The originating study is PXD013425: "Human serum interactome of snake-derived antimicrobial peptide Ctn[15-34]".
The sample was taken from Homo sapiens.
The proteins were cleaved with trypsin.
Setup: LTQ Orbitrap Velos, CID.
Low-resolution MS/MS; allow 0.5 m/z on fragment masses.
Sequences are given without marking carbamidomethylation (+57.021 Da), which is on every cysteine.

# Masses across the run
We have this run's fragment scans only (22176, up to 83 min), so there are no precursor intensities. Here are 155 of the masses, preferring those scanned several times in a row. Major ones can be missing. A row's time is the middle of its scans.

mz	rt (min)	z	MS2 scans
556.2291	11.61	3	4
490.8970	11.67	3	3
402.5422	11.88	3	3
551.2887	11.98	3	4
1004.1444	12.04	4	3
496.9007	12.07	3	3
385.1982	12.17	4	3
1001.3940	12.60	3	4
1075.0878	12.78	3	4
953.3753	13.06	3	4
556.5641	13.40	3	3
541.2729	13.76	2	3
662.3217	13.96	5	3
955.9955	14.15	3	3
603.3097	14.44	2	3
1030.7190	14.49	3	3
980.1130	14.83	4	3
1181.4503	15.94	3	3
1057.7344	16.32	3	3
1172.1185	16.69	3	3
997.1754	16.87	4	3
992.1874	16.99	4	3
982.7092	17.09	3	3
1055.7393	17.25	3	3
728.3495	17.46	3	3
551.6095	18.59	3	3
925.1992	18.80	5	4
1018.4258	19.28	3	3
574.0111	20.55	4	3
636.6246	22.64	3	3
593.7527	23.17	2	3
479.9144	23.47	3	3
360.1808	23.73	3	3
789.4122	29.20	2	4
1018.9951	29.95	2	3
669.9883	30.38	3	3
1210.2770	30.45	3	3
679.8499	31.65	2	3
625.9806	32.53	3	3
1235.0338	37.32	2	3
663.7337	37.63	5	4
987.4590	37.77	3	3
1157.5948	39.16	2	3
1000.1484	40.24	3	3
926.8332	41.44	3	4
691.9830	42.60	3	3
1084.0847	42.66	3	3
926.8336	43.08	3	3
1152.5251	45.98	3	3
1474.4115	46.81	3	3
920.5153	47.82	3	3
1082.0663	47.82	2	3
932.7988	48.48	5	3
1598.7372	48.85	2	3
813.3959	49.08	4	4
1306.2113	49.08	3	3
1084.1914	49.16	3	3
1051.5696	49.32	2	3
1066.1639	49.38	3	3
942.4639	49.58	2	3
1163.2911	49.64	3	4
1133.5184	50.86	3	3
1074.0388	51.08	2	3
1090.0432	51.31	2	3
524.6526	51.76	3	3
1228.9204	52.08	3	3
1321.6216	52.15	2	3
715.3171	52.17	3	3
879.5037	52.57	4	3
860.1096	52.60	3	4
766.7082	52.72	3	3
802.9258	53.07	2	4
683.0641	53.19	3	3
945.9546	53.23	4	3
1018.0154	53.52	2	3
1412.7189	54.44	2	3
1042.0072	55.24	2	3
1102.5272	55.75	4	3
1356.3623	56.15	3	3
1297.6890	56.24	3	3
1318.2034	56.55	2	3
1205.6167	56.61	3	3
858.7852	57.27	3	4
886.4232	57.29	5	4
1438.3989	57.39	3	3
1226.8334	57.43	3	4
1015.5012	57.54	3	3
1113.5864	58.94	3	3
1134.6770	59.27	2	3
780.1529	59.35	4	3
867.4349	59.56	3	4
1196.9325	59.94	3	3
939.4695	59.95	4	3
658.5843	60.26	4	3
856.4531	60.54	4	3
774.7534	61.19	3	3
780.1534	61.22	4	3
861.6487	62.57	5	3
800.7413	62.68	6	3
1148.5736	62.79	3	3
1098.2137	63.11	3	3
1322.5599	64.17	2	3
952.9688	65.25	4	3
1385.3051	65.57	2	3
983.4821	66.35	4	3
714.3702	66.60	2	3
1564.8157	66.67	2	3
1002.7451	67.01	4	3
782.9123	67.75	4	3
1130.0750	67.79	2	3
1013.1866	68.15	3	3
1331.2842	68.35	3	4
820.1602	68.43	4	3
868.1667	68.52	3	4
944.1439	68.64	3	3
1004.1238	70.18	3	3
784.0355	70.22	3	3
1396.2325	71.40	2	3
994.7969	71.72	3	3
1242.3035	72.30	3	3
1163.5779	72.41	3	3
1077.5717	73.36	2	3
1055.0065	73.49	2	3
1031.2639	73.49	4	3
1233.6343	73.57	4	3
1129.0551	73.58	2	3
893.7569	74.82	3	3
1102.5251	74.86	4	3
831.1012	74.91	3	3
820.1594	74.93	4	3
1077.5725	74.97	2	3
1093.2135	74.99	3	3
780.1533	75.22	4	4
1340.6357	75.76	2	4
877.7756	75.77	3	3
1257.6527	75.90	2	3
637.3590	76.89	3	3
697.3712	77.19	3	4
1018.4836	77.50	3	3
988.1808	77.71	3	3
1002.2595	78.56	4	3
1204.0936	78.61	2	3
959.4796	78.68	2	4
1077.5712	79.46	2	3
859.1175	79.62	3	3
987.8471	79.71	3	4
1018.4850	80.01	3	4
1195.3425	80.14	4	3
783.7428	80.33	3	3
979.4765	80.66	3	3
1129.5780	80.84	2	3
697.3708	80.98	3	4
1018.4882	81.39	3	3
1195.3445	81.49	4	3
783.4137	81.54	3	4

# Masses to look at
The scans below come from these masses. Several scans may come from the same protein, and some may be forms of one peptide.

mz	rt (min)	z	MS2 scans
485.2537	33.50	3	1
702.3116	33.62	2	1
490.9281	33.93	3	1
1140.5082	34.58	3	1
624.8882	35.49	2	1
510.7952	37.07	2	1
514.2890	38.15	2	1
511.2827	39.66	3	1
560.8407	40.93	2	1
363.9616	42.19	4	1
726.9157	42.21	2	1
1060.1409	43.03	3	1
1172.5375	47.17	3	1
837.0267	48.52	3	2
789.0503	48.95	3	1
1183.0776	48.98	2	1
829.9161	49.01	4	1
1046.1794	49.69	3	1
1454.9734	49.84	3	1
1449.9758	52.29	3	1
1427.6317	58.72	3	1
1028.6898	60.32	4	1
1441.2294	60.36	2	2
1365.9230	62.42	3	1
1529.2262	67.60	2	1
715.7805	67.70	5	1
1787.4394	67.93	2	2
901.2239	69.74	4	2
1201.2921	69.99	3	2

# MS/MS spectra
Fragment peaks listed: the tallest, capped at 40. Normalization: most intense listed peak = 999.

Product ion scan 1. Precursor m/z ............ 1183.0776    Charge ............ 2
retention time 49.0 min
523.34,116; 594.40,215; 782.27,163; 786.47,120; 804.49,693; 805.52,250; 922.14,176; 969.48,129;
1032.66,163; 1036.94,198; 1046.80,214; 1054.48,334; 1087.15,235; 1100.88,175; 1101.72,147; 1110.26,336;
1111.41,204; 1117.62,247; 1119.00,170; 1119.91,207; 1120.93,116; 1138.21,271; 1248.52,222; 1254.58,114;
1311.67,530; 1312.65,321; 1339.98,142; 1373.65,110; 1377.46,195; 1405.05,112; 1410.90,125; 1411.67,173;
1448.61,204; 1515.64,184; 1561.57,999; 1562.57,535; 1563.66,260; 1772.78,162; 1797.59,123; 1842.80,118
Proposed sequence: KGDTFS[+27.9949]CMVGHEALPLAFTQK
Match confidence: low
Competing matches: KGDT[+27.9949]FSCMVGHEALPLAFTQK - very low
Protein: Immunoglobulin heavy constant alpha 1 (IGHA1, P01876)
Fragment annotation (first sequence): 523.34 (y4), 594.40 (y5), 804.49 (y7), 1117.62 (y10), 1254.58 (y11), 1311.67 (y12), 1410.90 (y13), 1119.00 (y20²⁺), 1054.48 (b9), 1248.52 (b11), 1377.46 (b12), 1448.61 (b13), 1561.57 (b14), 1842.80 (b17), 922.14 (b17²⁺), 786.47 (y7-H2O), 1110.26 (b20²⁺ or y20-H2O²⁺), 805.52 (y7+i), 1312.65 (y12+i), 1562.57 (b14+i)

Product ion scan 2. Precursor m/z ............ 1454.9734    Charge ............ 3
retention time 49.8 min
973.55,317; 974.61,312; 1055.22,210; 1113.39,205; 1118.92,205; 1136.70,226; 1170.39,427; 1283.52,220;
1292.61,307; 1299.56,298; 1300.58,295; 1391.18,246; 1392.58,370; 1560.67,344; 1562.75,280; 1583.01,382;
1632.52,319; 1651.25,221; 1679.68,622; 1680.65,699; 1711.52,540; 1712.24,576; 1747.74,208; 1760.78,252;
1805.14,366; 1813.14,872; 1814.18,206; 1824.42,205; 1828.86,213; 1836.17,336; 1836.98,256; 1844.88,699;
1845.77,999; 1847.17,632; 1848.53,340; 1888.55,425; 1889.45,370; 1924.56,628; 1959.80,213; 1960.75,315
Proposed sequence: GISTSAASPAVGTVGM[+15.9949]DM[+15.9949]DEDDDFSKWNFYYSPQSSPDKK
Match confidence: fairly high
Competing matches: none in contention
Protein: Apolipoprotein B-100 (APOB, P04114)
Fragment annotation: 973.55 (y9), 1136.70 (y10), 1299.56 (y11), 1560.67 (y13), 1055.22 (y17²⁺), 1583.01 (y26²⁺), 1632.52 (y27²⁺), 1711.52 (y29²⁺), 1760.78 (y30²⁺), 1844.88 (y32²⁺), 1888.55 (y33²⁺), 1959.80 (y35²⁺), 1118.92 (b23-H2O²⁺), 1300.58 (y11+i)

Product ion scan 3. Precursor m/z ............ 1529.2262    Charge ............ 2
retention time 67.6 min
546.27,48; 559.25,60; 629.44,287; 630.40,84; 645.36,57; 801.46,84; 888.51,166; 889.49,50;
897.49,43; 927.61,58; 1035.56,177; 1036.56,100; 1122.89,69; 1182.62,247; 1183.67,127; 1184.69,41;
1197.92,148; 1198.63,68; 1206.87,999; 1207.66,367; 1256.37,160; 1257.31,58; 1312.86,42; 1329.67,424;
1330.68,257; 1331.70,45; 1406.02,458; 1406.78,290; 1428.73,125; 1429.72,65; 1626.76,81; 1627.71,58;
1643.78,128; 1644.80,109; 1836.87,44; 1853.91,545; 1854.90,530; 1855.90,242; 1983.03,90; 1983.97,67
Proposed sequence: MDWLVPATCEPIQSVFFFSGDKYYR at M+1
Match confidence: high
Competing matches: none in contention
Protein: Vitronectin (VTN, P04004)
Fragment annotation: 629.44 (y4), 801.46 (y6), 888.51 (y7), 1035.56 (y8), 1182.62 (y9), 1329.67 (y10), 1428.73 (y11), 1643.78 (y13), 1853.91 (y15), 927.61 (y15²⁺), 1983.03 (y16), 1122.89 (y18²⁺), 1206.87 (y20²⁺), 1256.37 (y21²⁺), 1312.86 (y22²⁺), 1406.02 (y23²⁺), 546.27 (b4), 645.36 (b5), 1626.76 (y13-NH3), 1836.87 (y15-NH3), 1197.92 (y20-H2O²⁺), 897.49 (b8-NH3), 630.40 (y4+i), 889.49 (y7+i), 1036.56 (y8+i), 1183.67 (y9+i), 1330.68 (y10+i), 1429.72 (y11+i), 1627.71 (y13-NH3+i), 1644.80 (y13+i), 1854.90 (y15+i), 1983.97 (y16+i)

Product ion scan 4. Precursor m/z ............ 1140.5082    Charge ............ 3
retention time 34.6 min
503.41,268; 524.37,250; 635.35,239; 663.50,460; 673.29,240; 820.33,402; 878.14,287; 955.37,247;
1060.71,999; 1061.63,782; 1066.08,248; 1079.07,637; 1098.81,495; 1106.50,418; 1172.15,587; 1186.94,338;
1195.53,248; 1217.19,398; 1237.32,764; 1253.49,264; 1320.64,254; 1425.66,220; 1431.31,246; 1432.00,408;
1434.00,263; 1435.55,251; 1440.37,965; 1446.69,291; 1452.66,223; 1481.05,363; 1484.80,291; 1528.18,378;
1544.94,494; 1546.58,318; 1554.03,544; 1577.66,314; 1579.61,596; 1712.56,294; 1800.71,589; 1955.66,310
Proposed sequence: ANKQVCTDINECETGQHNCVPNSVCINTR at M+1
Match confidence: very low
Competing matches: ANKQVCTDINECETGQHNCVPN[+0.9840]SVCINTR - very low; ANKQVCTDIN[+0.9840]ECETGQHNCVPNSVCINTR - very low
Protein: Cartilage oligomeric matrix protein (COMP, P49747), if the peptide is right
Fragment annotation (first sequence): 503.41 (y4), 663.50 (y5), 1060.71 (y9), 878.14 (y15²⁺), 524.37 (b5-NH3), 673.29 (a6), 1061.63 (y9+i)

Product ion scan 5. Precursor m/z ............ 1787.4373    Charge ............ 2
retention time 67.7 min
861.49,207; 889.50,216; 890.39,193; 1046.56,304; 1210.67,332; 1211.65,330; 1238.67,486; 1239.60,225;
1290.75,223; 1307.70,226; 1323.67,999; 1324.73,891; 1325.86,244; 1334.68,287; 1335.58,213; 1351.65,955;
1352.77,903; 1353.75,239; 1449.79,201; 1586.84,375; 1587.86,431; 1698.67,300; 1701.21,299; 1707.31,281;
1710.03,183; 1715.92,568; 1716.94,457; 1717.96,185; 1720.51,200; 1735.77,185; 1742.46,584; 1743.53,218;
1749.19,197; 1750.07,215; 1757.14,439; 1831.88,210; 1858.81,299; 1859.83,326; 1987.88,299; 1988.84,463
Proposed sequence: SGNTFRPEVHLLPPPSEELALNELVTLTCLAR
Match confidence: low
Competing matches: none in contention
Protein: Immunoglobulin heavy constant alpha 1 (IGHA1, P01876) (or a close relative), if the peptide is right
Fragment annotation: 1046.56 (y9), 1586.84 (y14), 1715.92 (y15), 889.50 (b8), 1238.67 (b11), 1351.65 (b12), 1858.81 (b17), 1987.88 (b18), 1334.68 (b12-NH3), 861.49 (a8), 1323.67 (a12), 1239.60 (b11+i), 1335.58 (b12-NH3+i), 1352.77 (b12+i), 1587.86 (y14+i), 1716.94 (y15+i), 1859.83 (b17+i)

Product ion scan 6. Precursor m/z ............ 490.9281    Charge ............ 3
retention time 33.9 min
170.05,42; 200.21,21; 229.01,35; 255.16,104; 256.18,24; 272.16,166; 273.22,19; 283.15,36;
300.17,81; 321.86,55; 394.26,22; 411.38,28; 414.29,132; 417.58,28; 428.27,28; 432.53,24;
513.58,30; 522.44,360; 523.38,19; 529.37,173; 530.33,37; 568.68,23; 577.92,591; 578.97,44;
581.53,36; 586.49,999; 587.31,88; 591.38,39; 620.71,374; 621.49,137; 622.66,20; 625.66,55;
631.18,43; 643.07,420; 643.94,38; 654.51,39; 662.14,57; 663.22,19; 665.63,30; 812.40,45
Proposed sequence: WLQGSQELPREK
Match confidence: high
Competing matches: none in contention
Protein: Immunoglobulin heavy constant alpha 1 (IGHA1, P01876) (or a close relative)
Fragment annotation: 529.37 (y4), 321.86 (y5²⁺), 522.44 (y9²⁺), 586.49 (y10²⁺), 643.07 (y11²⁺), 300.17 (b2), 428.27 (b3), 414.29 (y3-H2O), 812.40 (b7-NH3), 272.16 (a2), 530.33 (y4+i)

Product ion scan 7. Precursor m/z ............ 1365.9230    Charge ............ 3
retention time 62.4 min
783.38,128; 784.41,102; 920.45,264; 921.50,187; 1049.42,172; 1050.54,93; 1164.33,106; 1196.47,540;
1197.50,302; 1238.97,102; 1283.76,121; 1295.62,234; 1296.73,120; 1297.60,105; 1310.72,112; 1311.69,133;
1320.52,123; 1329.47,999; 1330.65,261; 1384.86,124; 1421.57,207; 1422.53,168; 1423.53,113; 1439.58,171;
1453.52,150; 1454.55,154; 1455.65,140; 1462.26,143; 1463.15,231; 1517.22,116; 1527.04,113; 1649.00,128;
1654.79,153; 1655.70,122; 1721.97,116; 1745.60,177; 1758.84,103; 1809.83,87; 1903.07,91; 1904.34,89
Proposed sequence: QYWEYQFQHQ[+0.9840]PSQEECEGSSLSAVFEHFAMMQR
Match confidence: very low
Competing matches: QYWEYQFQHQPSQEECEGSSLSAVFEHFAMMQ[+0.9840]R - very low; QYWEYQFQHQPSQ[+0.9840]EECEGSSLSAVFEHFAMMQR - very low; QYWEYQFQ[+0.9840]HQPSQEECEGSSLSAVFEHFAMMQR - very low
Protein: Vitronectin (VTN, P04004), if the peptide is right
Fragment annotation (first sequence): 783.38 (y6), 920.45 (y7), 1049.42 (y8), 1196.47 (y9), 1295.62 (y10), 1329.47 (y23²⁺), 1462.26 (y25²⁺), 1745.60 (y29²⁺), 1809.83 (y30²⁺), 1903.07 (y31²⁺), 1439.58 (b10), 1517.22 (y26-H2O²⁺), 1654.79 (y28-H2O²⁺), 1421.57 (b10-H2O), 921.50 (y7+i), 1050.54 (y8+i), 1197.50 (y9+i), 1296.73 (y10+i)

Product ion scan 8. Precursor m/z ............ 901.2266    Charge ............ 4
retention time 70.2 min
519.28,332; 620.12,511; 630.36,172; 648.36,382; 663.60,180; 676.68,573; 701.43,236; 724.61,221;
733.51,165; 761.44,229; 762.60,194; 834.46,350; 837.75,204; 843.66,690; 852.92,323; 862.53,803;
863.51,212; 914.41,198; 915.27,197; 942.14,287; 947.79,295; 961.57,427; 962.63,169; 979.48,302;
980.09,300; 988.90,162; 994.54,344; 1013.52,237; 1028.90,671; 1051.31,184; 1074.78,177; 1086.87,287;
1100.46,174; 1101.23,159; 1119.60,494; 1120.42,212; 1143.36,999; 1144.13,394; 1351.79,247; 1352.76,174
Proposed sequence: SGNTFRPEVHLLPPPSEELALNELVTLT[+27.9949]CLAR
Match confidence: medium
Competing matches: SGNTFRPEVHLLPPPSEELALNELVT[+27.9949]LTCLAR - very low
Protein: Immunoglobulin heavy constant alpha 1 (IGHA1, P01876) (or a close relative)
Fragment annotation (first sequence): 519.28 (y4), 648.36 (y5), 761.44 (y6), 862.53 (y7), 961.57 (y8), 1074.78 (y9), 620.12 (b11²⁺), 1351.79 (b12), 676.68 (b12²⁺), 994.54 (b18²⁺), 1051.31 (b19²⁺), 701.43 (b19³⁺), 1086.87 (b20²⁺), 1143.36 (b21²⁺), 843.66 (b23³⁺), 914.41 (b25³⁺), 1119.60 (b30³⁺), 630.36 (y5-H2O), 1028.90 (b28³⁺ or y18²⁺), 863.51 (y7+i), 962.63 (y8+i), 1352.76 (b12+i)

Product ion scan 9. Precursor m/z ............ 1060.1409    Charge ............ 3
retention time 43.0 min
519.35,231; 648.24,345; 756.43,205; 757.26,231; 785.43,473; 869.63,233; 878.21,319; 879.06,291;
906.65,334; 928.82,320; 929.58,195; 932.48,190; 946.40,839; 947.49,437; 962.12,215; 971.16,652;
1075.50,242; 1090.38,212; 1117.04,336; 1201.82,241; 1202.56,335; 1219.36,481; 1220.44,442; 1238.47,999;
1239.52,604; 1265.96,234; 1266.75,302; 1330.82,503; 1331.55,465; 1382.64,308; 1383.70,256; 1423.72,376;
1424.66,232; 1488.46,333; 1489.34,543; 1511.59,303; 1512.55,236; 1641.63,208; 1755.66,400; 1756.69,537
Proposed sequence: GTFAHRDFSAEYEEDGKYEGLQEWEGK
Match confidence: high
Competing matches: none in contention
Protein: Apolipoprotein B-100 (APOB, P04114)
Fragment annotation: 519.35 (y4), 648.24 (y5), 946.40 (y8), 1075.50 (y9), 1238.47 (y10), 785.43 (b7), 932.48 (b8), 1090.38 (b10), 1219.36 (b11), 1382.64 (b12), 1511.59 (b13), 756.43 (b13²⁺), 1755.66 (b15), 878.21 (b15²⁺), 906.65 (b16²⁺), 971.16 (b17²⁺), 1117.04 (b19²⁺), 1201.82 (b21²⁺), 1265.96 (b22²⁺), 1330.82 (b23²⁺), 1488.46 (b25²⁺), 962.12 (b17-H2O²⁺), 757.26 (a7), 869.63 (b15-H2O²⁺ or b15-NH3²⁺), 1423.72 (y12 or b24²⁺), 947.49 (y8+i), 1220.44 (b11+i), 1239.52 (y10+i), 1383.70 (b12+i), 1512.55 (b13+i), 1756.69 (b15+i)

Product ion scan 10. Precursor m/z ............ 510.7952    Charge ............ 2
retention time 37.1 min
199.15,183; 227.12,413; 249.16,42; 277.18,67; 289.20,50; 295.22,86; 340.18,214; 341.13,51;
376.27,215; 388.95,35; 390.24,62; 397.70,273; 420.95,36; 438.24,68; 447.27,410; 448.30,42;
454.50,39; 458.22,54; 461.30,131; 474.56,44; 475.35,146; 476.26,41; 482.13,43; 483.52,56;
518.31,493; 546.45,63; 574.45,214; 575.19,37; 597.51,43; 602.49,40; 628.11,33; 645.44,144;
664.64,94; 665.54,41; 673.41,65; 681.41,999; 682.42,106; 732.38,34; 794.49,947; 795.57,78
Proposed sequence: LIYK[+27.9949]VSNR
Match confidence: fairly high
Competing matches: none in contention
Protein: Immunoglobulin kappa variable 2-30 (IGKV2-30, P06310) (or a close relative)
Fragment annotation: 289.20 (y2), 376.27 (y3), 475.35 (y4), 794.49 (y6), 397.70 (y6²⁺), 454.50 (y7²⁺), 227.12 (b2), 390.24 (b3), 546.45 (b4), 645.44 (b5), 732.38 (b6), 458.22 (y4-NH3), 199.15 (a2), 476.26 (y4+i), 795.57 (y6+i)

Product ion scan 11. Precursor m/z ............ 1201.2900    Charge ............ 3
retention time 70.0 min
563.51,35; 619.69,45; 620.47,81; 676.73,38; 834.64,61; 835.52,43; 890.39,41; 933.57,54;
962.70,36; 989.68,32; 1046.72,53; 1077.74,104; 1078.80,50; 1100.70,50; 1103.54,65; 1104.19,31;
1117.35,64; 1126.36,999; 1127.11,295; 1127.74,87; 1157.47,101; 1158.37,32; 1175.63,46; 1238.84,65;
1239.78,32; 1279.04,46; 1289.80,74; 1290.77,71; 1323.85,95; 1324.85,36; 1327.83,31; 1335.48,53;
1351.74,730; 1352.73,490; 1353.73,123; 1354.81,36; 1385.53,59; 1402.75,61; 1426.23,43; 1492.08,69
Proposed sequence: SGNTFRPEVHLLPPPS[+27.9949]EELALNELVTLTCLAR
Match confidence: very low
Competing matches: none in contention
Protein: Immunoglobulin heavy constant alpha 1 (IGHA1, P01876) (or a close relative), if the peptide is right
Fragment annotation: 620.47 (y5), 834.64 (y7), 933.57 (y8), 1046.72 (y9), 1175.63 (y10), 1289.80 (y11), 1402.75 (y12), 1077.74 (y19²⁺), 1126.36 (y20²⁺), 563.51 (b10²⁺), 1238.84 (b11), 1351.74 (b12), 1100.70 (b20²⁺), 1157.47 (b21²⁺), 1279.04 (b23²⁺), 1335.48 (b24²⁺), 1492.08 (b27²⁺), 1323.85 (a12), 1239.78 (b11+i), 1290.77 (y11+i), 1352.73 (b12+i)

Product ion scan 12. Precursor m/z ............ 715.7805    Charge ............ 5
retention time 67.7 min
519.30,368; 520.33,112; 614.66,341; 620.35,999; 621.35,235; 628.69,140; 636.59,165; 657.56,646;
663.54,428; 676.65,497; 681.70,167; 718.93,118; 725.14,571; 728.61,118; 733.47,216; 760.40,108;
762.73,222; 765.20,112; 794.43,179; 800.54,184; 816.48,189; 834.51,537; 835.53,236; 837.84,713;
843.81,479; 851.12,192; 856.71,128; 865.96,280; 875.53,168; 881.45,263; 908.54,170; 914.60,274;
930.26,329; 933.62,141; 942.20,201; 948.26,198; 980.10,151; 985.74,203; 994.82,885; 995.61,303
Proposed sequence: SGN[+0.9840]TFRPEVHLLPPPSEELALNELVTLTCLAR
Match confidence: very low
Competing matches: SGNTFRPEVHLLPPPSEELALNELVTLTCLAR at M+1 - very low; SGNTFRPEVHLLPPPSEELALN[+0.9840]ELVTLTCLAR - very low
Protein: Immunoglobulin heavy constant alpha 1 (IGHA1, P01876) (or a close relative), if the peptide is right
Fragment annotation (first sequence): 519.30 (y4), 620.35 (y5), 733.47 (y6), 834.51 (y7), 933.62 (y8), 865.96 (b16²⁺), 930.26 (b17²⁺), 994.82 (b18²⁺), 843.81 (b23³⁺), 816.48 (y7-H2O), 520.33 (y4+i), 621.35 (y5+i), 835.53 (y7+i)

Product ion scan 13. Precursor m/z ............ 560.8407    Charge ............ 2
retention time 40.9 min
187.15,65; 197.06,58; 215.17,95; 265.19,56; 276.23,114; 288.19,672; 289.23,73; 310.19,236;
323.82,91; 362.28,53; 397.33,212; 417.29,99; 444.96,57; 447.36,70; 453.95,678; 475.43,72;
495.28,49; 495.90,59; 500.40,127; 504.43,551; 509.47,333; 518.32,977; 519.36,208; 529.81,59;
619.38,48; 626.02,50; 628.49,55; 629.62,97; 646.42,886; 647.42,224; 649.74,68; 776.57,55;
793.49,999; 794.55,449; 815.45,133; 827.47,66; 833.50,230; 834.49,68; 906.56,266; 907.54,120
Proposed sequence: LTIFKTELR
Match confidence: high
Competing matches: none in contention
Protein: Apolipoprotein B-100 (APOB, P04114)
Fragment annotation: 288.19 (y2), 417.29 (y3), 518.32 (y4), 646.42 (y5), 323.82 (y5²⁺), 793.49 (y6), 397.33 (y6²⁺), 906.56 (y7), 453.95 (y7²⁺), 504.43 (y8²⁺), 215.17 (b2), 475.43 (b4), 833.50 (b7), 500.40 (y4-H2O), 628.49 (y5-H2O), 776.57 (y6-NH3), 495.28 (y8-H2O²⁺), 197.06 (b2-H2O), 310.19 (b3-H2O), 815.45 (b7-H2O), 187.15 (a2), 447.36 (a4), 519.36 (y4+i), 647.42 (y5+i), 794.55 (y6+i), 834.49 (b7+i), 907.54 (y7+i)

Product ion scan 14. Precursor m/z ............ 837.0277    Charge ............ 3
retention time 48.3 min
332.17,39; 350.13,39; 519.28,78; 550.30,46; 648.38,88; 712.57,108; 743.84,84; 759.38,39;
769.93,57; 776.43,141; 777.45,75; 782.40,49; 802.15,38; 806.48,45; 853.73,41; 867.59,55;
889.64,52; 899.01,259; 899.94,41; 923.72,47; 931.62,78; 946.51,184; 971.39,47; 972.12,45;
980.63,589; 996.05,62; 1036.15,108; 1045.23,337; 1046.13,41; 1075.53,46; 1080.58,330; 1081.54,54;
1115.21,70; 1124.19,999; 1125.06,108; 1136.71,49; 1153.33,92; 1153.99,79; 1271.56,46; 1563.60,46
Against scan 9, the neutral mass is about 669.34 Da lighter. Recurring here: that scan's y4, y5, y8 and y9. Shifted by that mass, divided by the ion's charge: scan 9's b11 to 550.30 (b5 here), b19²⁺ to 782.40 (b13²⁺ here), b21²⁺ to 867.59 (b15²⁺ here), b22²⁺ to 931.62 (b16²⁺ here), b23²⁺ to 996.05 (b17²⁺ here).
Proposed sequence: DFSAEYEEDGKYEGLQEWEGK
Match confidence: high
Competing matches: none in contention
Protein: Apolipoprotein B-100 (APOB, P04114)
Fragment annotation: 519.28 (y4), 648.38 (y5), 776.43 (y6), 889.64 (y7), 946.51 (y8), 1075.53 (y9), 712.57 (y12²⁺), 769.93 (y13²⁺), 899.01 (y15²⁺), 980.63 (y16²⁺), 1045.23 (y17²⁺), 1080.58 (y18²⁺), 1124.19 (y19²⁺), 350.13 (b3), 550.30 (b5), 971.39 (b8), 1271.56 (b11), 1563.60 (b13), 782.40 (b13²⁺), 867.59 (b15²⁺), 931.62 (b16²⁺), 996.05 (b17²⁺), 1153.33 (b19²⁺), 759.38 (y6-NH3), 1036.15 (y17-H2O²⁺), 1115.21 (y19-H2O²⁺), 743.84 (y19-H2O³⁺), 332.17 (b3-H2O), 777.45 (y6+i)

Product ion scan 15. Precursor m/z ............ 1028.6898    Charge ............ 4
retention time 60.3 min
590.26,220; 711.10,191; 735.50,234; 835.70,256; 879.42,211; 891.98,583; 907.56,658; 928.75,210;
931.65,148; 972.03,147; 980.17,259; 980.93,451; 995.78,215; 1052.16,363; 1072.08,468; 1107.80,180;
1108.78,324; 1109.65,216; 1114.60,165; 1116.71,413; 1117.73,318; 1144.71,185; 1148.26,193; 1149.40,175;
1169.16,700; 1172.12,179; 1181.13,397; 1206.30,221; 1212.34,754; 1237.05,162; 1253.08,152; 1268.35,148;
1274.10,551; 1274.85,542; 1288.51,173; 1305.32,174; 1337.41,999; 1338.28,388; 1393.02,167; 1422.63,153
Proposed sequence: Q[+0.9840]YWEYQFQHQPSQEECEGSSLSAVFEHFAMM[+15.9949]QR
Match confidence: very low
Competing matches: QYWEYQFQHQPSQEECEGSSLSAVFEHFAMM[+15.9949]QR at M+1 - very low; QYWEYQ[+0.9840]FQHQPSQEECEGSSLSAVFEHFAMM[+15.9949]QR - very low; QYWEYQFQ[+0.9840]HQPSQEECEGSSLSAVFEHFAMM[+15.9949]QR - very low
Protein: Vitronectin (VTN, P04004), if the peptide is right
Fragment annotation (first sequence): 1212.34 (y9), 735.50 (y12²⁺), 835.70 (y14²⁺), 907.56 (y16²⁺), 972.03 (y17²⁺), 1052.16 (y18²⁺), 1116.71 (y19²⁺), 1181.13 (y20²⁺), 1288.51 (y22²⁺), 1337.41 (y23²⁺), 891.98 (y23³⁺), 980.17 (y25³⁺), 1072.08 (y27³⁺), 1114.60 (y28³⁺), 1169.16 (y29³⁺), 1274.10 (y31³⁺), 590.26 (b4-H2O), 1422.63 (b10-NH3)

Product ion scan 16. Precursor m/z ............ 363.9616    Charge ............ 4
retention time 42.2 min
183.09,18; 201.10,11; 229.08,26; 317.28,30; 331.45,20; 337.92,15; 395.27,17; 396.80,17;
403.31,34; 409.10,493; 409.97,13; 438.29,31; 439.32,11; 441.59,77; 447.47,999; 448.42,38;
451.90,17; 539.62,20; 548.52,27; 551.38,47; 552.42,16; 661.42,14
Proposed sequence: LDFREIQIYKK
Match confidence: high
Competing matches: none in contention
Protein: Apolipoprotein B-100 (APOB, P04114)
Fragment annotation: 438.29 (y3), 551.38 (y4), 539.62 (y8²⁺), 409.10 (y9³⁺), 447.47 (y10³⁺), 229.08 (b2), 439.32 (y3+i), 552.42 (y4+i)

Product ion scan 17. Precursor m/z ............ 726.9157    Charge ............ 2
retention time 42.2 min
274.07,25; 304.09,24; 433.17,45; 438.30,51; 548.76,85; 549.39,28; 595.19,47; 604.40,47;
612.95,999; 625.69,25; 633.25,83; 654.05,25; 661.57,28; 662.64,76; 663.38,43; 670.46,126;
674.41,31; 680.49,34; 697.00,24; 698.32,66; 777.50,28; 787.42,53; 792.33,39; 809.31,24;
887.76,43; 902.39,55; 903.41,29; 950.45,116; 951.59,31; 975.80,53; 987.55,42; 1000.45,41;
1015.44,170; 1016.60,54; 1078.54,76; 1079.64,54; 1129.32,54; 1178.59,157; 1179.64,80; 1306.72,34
Proposed sequence: LDFREIQIYKK
Match confidence: high
Competing matches: none in contention
Protein: Apolipoprotein B-100 (APOB, P04114)
Fragment annotation: 438.30 (y3), 792.33 (y6), 612.95 (y9²⁺), 670.46 (y10²⁺), 902.39 (b7), 1015.44 (b8), 1178.59 (b9), 1306.72 (b10), 633.25 (a5), 987.55 (a8), 1016.60 (b8+i), 1179.64 (b9+i)

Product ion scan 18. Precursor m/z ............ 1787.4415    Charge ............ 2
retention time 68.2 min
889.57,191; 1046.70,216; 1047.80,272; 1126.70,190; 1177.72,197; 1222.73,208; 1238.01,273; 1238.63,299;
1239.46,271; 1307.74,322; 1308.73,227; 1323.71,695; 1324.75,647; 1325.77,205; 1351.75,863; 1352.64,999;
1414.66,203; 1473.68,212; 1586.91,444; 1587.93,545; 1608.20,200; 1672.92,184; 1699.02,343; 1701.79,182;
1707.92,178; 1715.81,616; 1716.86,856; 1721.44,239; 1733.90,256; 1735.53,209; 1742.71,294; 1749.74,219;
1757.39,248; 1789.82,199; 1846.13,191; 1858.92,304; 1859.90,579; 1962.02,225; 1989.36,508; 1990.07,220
Proposed sequence: SGNTFRPEVHLLPPPSEELALNELVTLTCLAR
Match confidence: fairly high
Competing matches: none in contention
Protein: Immunoglobulin heavy constant alpha 1 (IGHA1, P01876) (or a close relative)
Fragment annotation: 1046.70 (y9), 1473.68 (y13), 1586.91 (y14), 1715.81 (y15), 889.57 (b8), 1238.63 (b11), 1351.75 (b12), 1858.92 (b17), 1323.71 (a12), 1608.20 (y28²⁺ or b29²⁺), 1239.46 (b11+i), 1587.93 (y14+i)

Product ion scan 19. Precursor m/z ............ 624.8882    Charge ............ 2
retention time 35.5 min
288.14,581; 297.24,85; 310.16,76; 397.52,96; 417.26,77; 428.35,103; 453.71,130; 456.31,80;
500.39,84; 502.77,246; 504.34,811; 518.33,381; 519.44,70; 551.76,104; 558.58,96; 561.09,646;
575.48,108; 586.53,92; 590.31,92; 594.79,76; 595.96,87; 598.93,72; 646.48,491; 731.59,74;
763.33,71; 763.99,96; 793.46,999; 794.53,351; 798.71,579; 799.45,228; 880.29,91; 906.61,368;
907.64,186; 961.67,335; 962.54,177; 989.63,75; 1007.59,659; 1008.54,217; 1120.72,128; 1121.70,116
Relative to scan 13, the neutral mass is about 128.10 Da heavier. The peaks in common include scan 13's y3, y4, y5, y6, y6²⁺, y7, y7²⁺ and y8²⁺. Moved by the same mass: that scan's b7 to 961.67 (b8 here).
Proposed sequence: KLTIFKTELR
Match confidence: high
Competing matches: none in contention
Protein: Apolipoprotein B-100 (APOB, P04114)
Fragment annotation: 288.14 (y2), 417.26 (y3), 518.33 (y4), 646.48 (y5), 793.46 (y6), 397.52 (y6²⁺), 906.61 (y7), 453.71 (y7²⁺), 1007.59 (y8), 504.34 (y8²⁺), 1120.72 (y9), 561.09 (y9²⁺), 456.31 (b4), 731.59 (b6), 961.67 (b8), 500.39 (y4-H2O), 989.63 (y8-H2O), 428.35 (a4), 575.48 (a5), 519.44 (y4+i), 794.53 (y6+i), 907.64 (y7+i), 962.54 (b8+i), 1008.54 (y8+i)

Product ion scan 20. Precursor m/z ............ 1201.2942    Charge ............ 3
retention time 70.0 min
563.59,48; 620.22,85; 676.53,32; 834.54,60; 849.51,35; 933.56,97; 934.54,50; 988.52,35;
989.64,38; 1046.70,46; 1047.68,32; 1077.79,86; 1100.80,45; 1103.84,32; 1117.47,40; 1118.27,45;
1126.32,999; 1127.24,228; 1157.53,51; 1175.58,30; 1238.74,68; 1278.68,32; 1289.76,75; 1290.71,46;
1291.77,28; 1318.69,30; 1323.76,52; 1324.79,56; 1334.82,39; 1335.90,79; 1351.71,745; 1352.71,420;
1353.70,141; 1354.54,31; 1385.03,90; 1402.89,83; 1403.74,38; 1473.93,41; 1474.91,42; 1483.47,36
Proposed sequence: SGNTFRPEVHLLPPPS[+27.9949]EELALNELVTLTCLAR
Match confidence: very low
Competing matches: none in contention
Protein: Immunoglobulin heavy constant alpha 1 (IGHA1, P01876) (or a close relative), if the peptide is right
Fragment annotation: 834.54 (y7), 933.56 (y8), 1046.70 (y9), 1175.58 (y10), 1289.76 (y11), 1402.89 (y12), 1473.93 (y13), 1077.79 (y19²⁺), 1126.32 (y20²⁺), 988.52 (b9), 1238.74 (b11), 1351.71 (b12), 676.53 (b12²⁺), 1100.80 (b20²⁺), 1278.68 (b23²⁺), 1385.03 (b25²⁺), 1334.82 (b12-NH3), 1323.76 (a12), 620.22 (b11²⁺ or y5), 934.54 (y8+i), 1047.68 (y9+i), 1290.71 (y11+i), 1352.71 (b12+i), 1403.74 (y12+i), 1474.91 (y13+i)

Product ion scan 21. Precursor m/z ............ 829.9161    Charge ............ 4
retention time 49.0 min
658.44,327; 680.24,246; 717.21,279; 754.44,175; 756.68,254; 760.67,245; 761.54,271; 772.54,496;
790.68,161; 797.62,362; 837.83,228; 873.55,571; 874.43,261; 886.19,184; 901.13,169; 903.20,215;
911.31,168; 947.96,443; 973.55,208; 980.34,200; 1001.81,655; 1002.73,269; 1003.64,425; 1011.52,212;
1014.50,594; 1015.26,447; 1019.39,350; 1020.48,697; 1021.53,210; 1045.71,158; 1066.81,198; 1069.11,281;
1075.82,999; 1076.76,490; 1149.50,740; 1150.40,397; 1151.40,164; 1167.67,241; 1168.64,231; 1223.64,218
Proposed sequence: IYSLWEHSTKNHLQLEGLFFTNGEHTSK
Match confidence: fairly high
Competing matches: none in contention
Protein: Apolipoprotein B-100 (APOB, P04114)
Fragment annotation: 658.44 (y6), 772.54 (y7), 873.55 (y8), 1020.48 (y9), 1167.67 (y10), 790.68 (y14²⁺), 911.31 (y16²⁺), 947.96 (y24³⁺), 1014.50 (y26³⁺), 1019.39 (b17²⁺), 1075.82 (b18²⁺), 1149.50 (b19²⁺), 754.44 (y7-H2O), 1066.81 (b18-H2O²⁺), 874.43 (y8+i), 1021.53 (y9+i)

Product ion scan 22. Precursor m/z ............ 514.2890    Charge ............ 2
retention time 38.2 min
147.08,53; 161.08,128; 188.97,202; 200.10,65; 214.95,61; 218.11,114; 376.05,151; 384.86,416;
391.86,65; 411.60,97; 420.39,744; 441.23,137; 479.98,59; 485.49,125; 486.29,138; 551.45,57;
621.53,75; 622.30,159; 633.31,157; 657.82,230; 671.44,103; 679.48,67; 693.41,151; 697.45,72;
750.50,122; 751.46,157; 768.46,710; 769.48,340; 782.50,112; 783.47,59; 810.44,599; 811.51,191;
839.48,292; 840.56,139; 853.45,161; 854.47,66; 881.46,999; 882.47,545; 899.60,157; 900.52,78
Proposed sequence: GMAPRPSLAK
Match confidence: high
Competing matches: none in contention
Protein: Vitronectin (VTN, P04004)
Fragment annotation: 147.08 (y1), 218.11 (y2), 671.44 (y6), 768.46 (y7), 384.86 (y7²⁺), 839.48 (y8), 420.39 (y8²⁺), 188.97 (b2), 697.45 (b7), 810.44 (b8), 881.46 (b9), 441.23 (b9²⁺), 200.10 (y2-H2O), 750.50 (y7-H2O), 751.46 (y7-NH3), 161.08 (a2), 853.45 (a9), 769.48 (y7+i), 811.51 (b8+i), 840.56 (y8+i), 882.47 (b9+i)

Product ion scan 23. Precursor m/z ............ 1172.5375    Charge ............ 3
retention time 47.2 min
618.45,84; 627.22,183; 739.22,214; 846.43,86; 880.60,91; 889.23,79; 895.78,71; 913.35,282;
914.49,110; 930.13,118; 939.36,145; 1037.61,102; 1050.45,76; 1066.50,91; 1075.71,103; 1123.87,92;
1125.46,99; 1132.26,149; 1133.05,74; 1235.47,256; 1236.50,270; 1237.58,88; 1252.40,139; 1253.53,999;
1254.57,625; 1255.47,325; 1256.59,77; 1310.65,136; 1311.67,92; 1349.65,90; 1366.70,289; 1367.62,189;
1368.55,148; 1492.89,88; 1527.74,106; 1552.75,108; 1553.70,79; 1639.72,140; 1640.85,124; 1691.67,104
Proposed sequence: SAVQGPPERDLCGCYSVSSVLPGCAEPWN[+0.9840]HGK
Match confidence: medium
Competing matches: none in contention
Protein: Immunoglobulin heavy constant alpha 1 (IGHA1, P01876), if the peptide is right
Fragment annotation: 739.22 (y6), 939.36 (y8), 1253.53 (y11), 627.22 (y11²⁺), 1366.70 (y12), 1552.75 (y14), 1639.72 (y15), 913.35 (y17²⁺), 1037.61 (b10), 1310.65 (b12), 1527.74 (b14), 889.23 (b16²⁺), 1075.71 (b20²⁺), 1132.26 (b21²⁺), 1235.47 (y11-H2O), 1236.50 (y11-NH3), 880.60 (b16-H2O²⁺), 930.13 (b17-H2O²⁺), 1123.87 (b31³⁺ or b21-NH3²⁺), 1349.65 (b13-H2O or y12-NH3), 1237.58 (y11-NH3+i), 1254.57 (y11+i), 1311.67 (b12+i), 1553.70 (y14+i), 1640.85 (y15+i)

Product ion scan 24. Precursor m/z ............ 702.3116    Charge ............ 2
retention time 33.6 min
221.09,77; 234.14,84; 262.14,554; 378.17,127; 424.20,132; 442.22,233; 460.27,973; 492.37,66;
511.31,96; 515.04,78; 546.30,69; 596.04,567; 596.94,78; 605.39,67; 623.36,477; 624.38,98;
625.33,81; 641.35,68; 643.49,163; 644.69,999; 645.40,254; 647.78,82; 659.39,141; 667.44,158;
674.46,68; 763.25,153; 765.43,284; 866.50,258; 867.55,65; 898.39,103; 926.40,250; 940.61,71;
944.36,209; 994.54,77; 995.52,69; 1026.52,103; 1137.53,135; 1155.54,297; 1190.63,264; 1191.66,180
Proposed sequence: TFT[+27.9949]CTAAYPESK
Match confidence: fairly high
Competing matches: none in contention
Protein: Immunoglobulin heavy constant alpha 1 (IGHA1, P01876)
Fragment annotation: 234.14 (y2), 460.27 (y4), 623.36 (y5), 765.43 (y7), 866.50 (y8), 1026.52 (y9), 1155.54 (y10), 378.17 (b3), 944.36 (b8), 442.22 (y4-H2O), 605.39 (y5-H2O), 1137.53 (y10-H2O), 926.40 (b8-H2O), 221.09 (a2), 624.38 (y5+i), 867.55 (y8+i)

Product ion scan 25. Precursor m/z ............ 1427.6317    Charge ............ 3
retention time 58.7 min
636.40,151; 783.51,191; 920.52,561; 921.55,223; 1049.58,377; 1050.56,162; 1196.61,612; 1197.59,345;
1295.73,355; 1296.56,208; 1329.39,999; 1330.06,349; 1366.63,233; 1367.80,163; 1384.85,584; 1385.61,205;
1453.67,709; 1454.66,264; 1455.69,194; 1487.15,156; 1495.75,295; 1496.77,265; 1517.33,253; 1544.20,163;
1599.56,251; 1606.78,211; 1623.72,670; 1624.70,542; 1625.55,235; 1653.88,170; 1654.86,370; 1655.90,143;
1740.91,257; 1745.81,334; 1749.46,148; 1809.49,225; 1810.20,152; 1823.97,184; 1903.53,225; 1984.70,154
Proposed sequence: GKQYWEYQFQHQPSQEECEGSSLSAVFEHFAMMQR at M+1
Match confidence: medium
Competing matches: none in contention
Protein: Vitronectin (VTN, P04004), if the peptide is right
Fragment annotation: 636.40 (y5), 783.51 (y6), 920.52 (y7), 1049.58 (y8), 1196.61 (y9), 1295.73 (y10), 1366.63 (y11), 1453.67 (y12), 1653.88 (y14), 1740.91 (y15), 1329.39 (y23²⁺), 1599.56 (y27²⁺), 1809.49 (y30²⁺), 1495.75 (b11), 1623.72 (b12), 1749.46 (b29²⁺), 1606.78 (b12-NH3), 921.55 (y7+i), 1050.56 (y8+i), 1197.59 (y9+i), 1296.56 (y10+i), 1367.80 (y11+i), 1454.66 (y12+i), 1496.77 (b11+i), 1624.70 (b12+i)

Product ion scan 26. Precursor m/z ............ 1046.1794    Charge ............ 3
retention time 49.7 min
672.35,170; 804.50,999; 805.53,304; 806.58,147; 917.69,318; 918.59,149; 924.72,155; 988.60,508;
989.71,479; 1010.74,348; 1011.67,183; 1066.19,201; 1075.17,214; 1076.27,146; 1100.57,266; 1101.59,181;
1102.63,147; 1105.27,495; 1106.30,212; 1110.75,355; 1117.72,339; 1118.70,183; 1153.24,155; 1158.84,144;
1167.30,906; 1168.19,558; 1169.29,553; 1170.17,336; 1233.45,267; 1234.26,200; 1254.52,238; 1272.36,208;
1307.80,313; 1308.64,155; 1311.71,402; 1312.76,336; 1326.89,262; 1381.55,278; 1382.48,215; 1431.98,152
Proposed sequence: VAAEDWKKGDTFSCMVGHEALPLAFTQK
Match confidence: high
Competing matches: none in contention
Protein: Immunoglobulin heavy constant alpha 1 (IGHA1, P01876)
Fragment annotation: 804.50 (y7), 917.69 (y8), 988.60 (y9), 1117.72 (y10), 1311.71 (y12), 1105.27 (y20²⁺), 1233.45 (y22²⁺), 672.35 (b6), 1100.57 (b10), 1010.74 (b18²⁺), 1075.17 (b19²⁺), 1110.75 (b20²⁺), 1167.30 (b21²⁺), 1272.36 (b23²⁺), 1307.80 (b24²⁺), 1381.55 (b25²⁺), 1431.98 (b26²⁺), 1066.19 (b19-H2O²⁺), 805.53 (y7+i), 918.59 (y8+i), 1101.59 (b10+i), 1118.70 (y10+i), 1312.76 (y12+i)

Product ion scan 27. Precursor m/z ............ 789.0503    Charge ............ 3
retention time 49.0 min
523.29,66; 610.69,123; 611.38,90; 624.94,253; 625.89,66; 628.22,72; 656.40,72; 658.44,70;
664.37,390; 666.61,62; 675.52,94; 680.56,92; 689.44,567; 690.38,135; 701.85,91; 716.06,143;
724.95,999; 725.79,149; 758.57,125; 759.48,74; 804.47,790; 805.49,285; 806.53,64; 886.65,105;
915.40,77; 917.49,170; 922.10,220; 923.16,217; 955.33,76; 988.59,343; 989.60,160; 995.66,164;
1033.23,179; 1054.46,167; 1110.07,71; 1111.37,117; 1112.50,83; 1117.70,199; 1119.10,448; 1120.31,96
Against scan 26, the neutral mass is about 771.39 Da lighter. The peaks in common include that scan's y7, y8, y9 and y10. Moved by the same mass, divided by the ion's charge: that scan's b18²⁺ to 624.94 (b11²⁺ here), b19²⁺ to 689.44 (b12²⁺ here), b20²⁺ to 724.95 (b13²⁺ here), b23²⁺ to 886.65 (b16²⁺ here), b24²⁺ to 922.10 (b17²⁺ here).
Proposed sequence: KGDTFS[+27.9949]CMVGHEALPLAFTQK
Match confidence: low
Competing matches: KGDT[+27.9949]FSCMVGHEALPLAFTQK - very low
Protein: Immunoglobulin heavy constant alpha 1 (IGHA1, P01876)
Fragment annotation (first sequence): 523.29 (y4), 804.47 (y7), 917.49 (y8), 988.59 (y9), 1117.70 (y10), 628.22 (y11²⁺), 656.40 (y12²⁺), 1033.23 (y18²⁺), 1119.10 (y20²⁺), 664.37 (b6), 955.33 (b8), 1054.46 (b9), 1111.37 (b10), 624.94 (b11²⁺), 689.44 (b12²⁺), 724.95 (b13²⁺), 886.65 (b16²⁺), 922.10 (b17²⁺), 995.66 (b18²⁺), 805.49 (y7+i), 989.60 (y9+i), 1112.50 (b10+i)

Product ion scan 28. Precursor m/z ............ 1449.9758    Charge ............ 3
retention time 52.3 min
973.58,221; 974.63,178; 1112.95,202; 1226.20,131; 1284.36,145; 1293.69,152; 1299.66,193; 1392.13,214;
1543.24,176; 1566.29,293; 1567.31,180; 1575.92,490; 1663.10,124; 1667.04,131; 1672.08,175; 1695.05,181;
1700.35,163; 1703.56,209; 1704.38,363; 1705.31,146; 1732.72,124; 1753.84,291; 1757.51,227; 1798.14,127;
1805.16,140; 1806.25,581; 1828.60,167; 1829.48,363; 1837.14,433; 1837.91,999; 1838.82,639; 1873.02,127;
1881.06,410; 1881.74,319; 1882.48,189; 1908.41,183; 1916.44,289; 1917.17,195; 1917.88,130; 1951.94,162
Proposed sequence: GISTSAASPAVGTVGM[+15.9949]DMDEDDDFSKWN[+0.9840]FYYSPQSSPDKK
Match confidence: very low
Competing matches: GISTSAASPAVGTVGM[+15.9949]DMDEDDDFSKWNFYYSPQ[+0.9840]SSPDKK - very low; GISTSAASPAVGTVGMDM[+15.9949]DEDDDFSKWNFYYSPQ[+0.9840]SSPDKK - very low
Protein: Apolipoprotein B-100 (APOB, P04114), if the peptide is right
Fragment annotation (first sequence): 973.58 (y9), 1299.66 (y11), 1112.95 (y18²⁺), 1703.56 (y29²⁺), 1837.14 (y32²⁺), 1881.06 (y33²⁺), 1916.44 (y34²⁺), 1951.94 (y35²⁺), 1566.29 (y26-H2O²⁺)

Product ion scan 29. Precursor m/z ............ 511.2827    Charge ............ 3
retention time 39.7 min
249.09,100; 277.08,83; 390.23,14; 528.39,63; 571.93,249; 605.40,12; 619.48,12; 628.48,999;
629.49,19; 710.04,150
Proposed sequence: IYISGMAPRPS[+27.9949]LAK
Match confidence: very low
Competing matches: IYIS[+27.9949]GMAPRPSLAK - very low
Protein: Vitronectin (VTN, P04004), if the peptide is right
Fragment annotation (first sequence): 528.39 (y10²⁺), 571.93 (y11²⁺), 628.48 (y12²⁺), 710.04 (y13²⁺), 277.08 (b2), 390.23 (b3), 249.09 (a2)

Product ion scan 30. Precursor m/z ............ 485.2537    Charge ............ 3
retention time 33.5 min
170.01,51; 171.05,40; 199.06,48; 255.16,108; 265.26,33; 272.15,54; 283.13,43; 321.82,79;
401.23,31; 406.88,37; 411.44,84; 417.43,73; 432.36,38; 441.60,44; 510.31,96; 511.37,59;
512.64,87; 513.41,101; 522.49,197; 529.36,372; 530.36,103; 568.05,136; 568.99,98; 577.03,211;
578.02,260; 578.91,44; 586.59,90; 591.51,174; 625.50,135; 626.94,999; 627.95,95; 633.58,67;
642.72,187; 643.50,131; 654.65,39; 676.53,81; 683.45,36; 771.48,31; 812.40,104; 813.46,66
Proposed sequence: unknown

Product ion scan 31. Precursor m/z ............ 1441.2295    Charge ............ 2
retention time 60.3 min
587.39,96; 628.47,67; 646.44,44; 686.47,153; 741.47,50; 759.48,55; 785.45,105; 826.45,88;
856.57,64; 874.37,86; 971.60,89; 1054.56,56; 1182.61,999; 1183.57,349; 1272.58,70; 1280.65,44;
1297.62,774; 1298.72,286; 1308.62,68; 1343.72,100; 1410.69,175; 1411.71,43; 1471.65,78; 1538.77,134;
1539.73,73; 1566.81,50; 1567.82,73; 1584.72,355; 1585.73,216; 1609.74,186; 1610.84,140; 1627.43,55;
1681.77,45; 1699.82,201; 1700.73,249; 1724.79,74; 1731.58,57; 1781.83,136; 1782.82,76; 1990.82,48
Proposed sequence: AFQTVVLDPEGDAQIDPNWVVLNQGR
Match confidence: high
Competing matches: none in contention
Protein: Cartilage oligomeric matrix protein (COMP, P49747)
Fragment annotation: 587.39 (y5), 686.47 (y6), 785.45 (y7), 1182.61 (y10), 1297.62 (y11), 1410.69 (y12), 1538.77 (y13), 1609.74 (y14), 1724.79 (y15), 1781.83 (y16), 646.44 (b6), 759.48 (b7), 874.37 (b8), 1272.58 (b12), 1343.72 (b13), 1471.65 (b14), 1584.72 (b15), 1699.82 (b16), 1280.65 (y11-NH3), 1990.82 (y18-NH3), 628.47 (b6-H2O), 741.47 (b7-H2O), 856.57 (b8-H2O), 1566.81 (b15-H2O), 1567.82 (b15-NH3), 1681.77 (b16-H2O), 971.60 (y8 or b9), 1183.57 (y10+i), 1298.72 (y11+i), 1411.71 (y12+i), 1539.73 (y13+i), 1585.73 (b15+i), 1610.84 (y14+i), 1700.73 (b16+i), 1782.82 (y16+i)

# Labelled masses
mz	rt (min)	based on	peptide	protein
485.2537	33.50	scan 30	unknown	-
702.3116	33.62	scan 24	TFT[+27.9949]CTAAYPESK	IGHA1
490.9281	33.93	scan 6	WLQGSQELPREK	IGHA1 (or a close relative)
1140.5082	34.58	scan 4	ANKQVCTDINECETGQHNCVPNSVCINTR at M+1 (only a guess)	COMP, if the peptide is right
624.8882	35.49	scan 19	KLTIFKTELR	APOB
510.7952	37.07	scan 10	LIYK[+27.9949]VSNR	IGKV2-30 (or a close relative)
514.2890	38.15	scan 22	GMAPRPSLAK	VTN
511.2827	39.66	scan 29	IYISGMAPRPS[+27.9949]LAK (only a guess)	VTN, if the peptide is right
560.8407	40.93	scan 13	LTIFKTELR	APOB
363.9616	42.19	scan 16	LDFREIQIYKK	APOB
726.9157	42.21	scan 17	LDFREIQIYKK	APOB
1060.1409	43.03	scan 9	GTFAHRDFSAEYEEDGKYEGLQEWEGK	APOB
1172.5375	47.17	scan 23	SAVQGPPERDLCGCYSVSSVLPGCAEPWN[+0.9840]HGK (uncertain)	IGHA1, if the peptide is right
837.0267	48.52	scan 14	DFSAEYEEDGKYEGLQEWEGK	APOB
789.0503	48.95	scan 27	KGDTFS[+27.9949]CMVGHEALPLAFTQK (site uncertain)	IGHA1
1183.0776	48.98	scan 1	KGDTFS[+27.9949]CMVGHEALPLAFTQK (site uncertain)	IGHA1
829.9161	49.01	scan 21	IYSLWEHSTKNHLQLEGLFFTNGEHTSK	APOB
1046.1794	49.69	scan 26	VAAEDWKKGDTFSCMVGHEALPLAFTQK	IGHA1
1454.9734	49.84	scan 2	GISTSAASPAVGTVGM[+15.9949]DM[+15.9949]DEDDDFSKWNFYYSPQSSPDKK	APOB
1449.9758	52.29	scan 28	GISTSAASPAVGTVGM[+15.9949]DMDEDDDFSKWN[+0.9840]FYYSPQSSPDKK (only a guess)	APOB, if the peptide is right
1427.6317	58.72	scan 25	GKQYWEYQFQHQPSQEECEGSSLSAVFEHFAMMQR at M+1 (uncertain)	VTN, if the peptide is right
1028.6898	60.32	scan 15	Q[+0.9840]YWEYQFQHQPSQEECEGSSLSAVFEHFAMM[+15.9949]QR (only a guess)	VTN, if the peptide is right
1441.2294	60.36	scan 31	AFQTVVLDPEGDAQIDPNWVVLNQGR	COMP
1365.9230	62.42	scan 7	QYWEYQFQHQ[+0.9840]PSQEECEGSSLSAVFEHFAMMQR (only a guess)	VTN, if the peptide is right
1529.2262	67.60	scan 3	MDWLVPATCEPIQSVFFFSGDKYYR at M+1	VTN
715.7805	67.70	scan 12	SGN[+0.9840]TFRPEVHLLPPPSEELALNELVTLTCLAR (only a guess)	IGHA1 (or a close relative), if the peptide is right
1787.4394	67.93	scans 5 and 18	SGNTFRPEVHLLPPPSEELALNELVTLTCLAR	IGHA1 (or a close relative)
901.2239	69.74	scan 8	SGNTFRPEVHLLPPPSEELALNELVTLT[+27.9949]CLAR (site uncertain)	IGHA1 (or a close relative)
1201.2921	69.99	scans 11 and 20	SGNTFRPEVHLLPPPS[+27.9949]EELALNELVTLTCLAR (only a guess)	IGHA1 (or a close relative), if the peptide is right

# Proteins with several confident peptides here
- Scans 1, 6, 8, 18, 24, 26 and 27: 5 peptides of Immunoglobulin heavy constant alpha 1 (IGHA1, P01876). These scans cover residues 201-212, 222-253, 264-275 and 300-327 of its 398 residues. 2 of the peptides could also come from a close relative. Scans 5, 11, 12, 20 and 23 may belong here too.
- Scans 2, 9, 13, 14, 16, 17, 19 and 21: 7 peptides of Apolipoprotein B-100 (APOB, P04114). These scans cover residues 3559-3586, 3763-3773, 3947-3973 and 3996-4044 of its 4563 residues. Scan 28 may belong here too.
- Scans 3 and 22: 2 peptides of Vitronectin (VTN, P04004). These scans cover residues 358-367 and 422-446 of its 478 residues. Scans 7, 15, 25 and 29 may belong here too.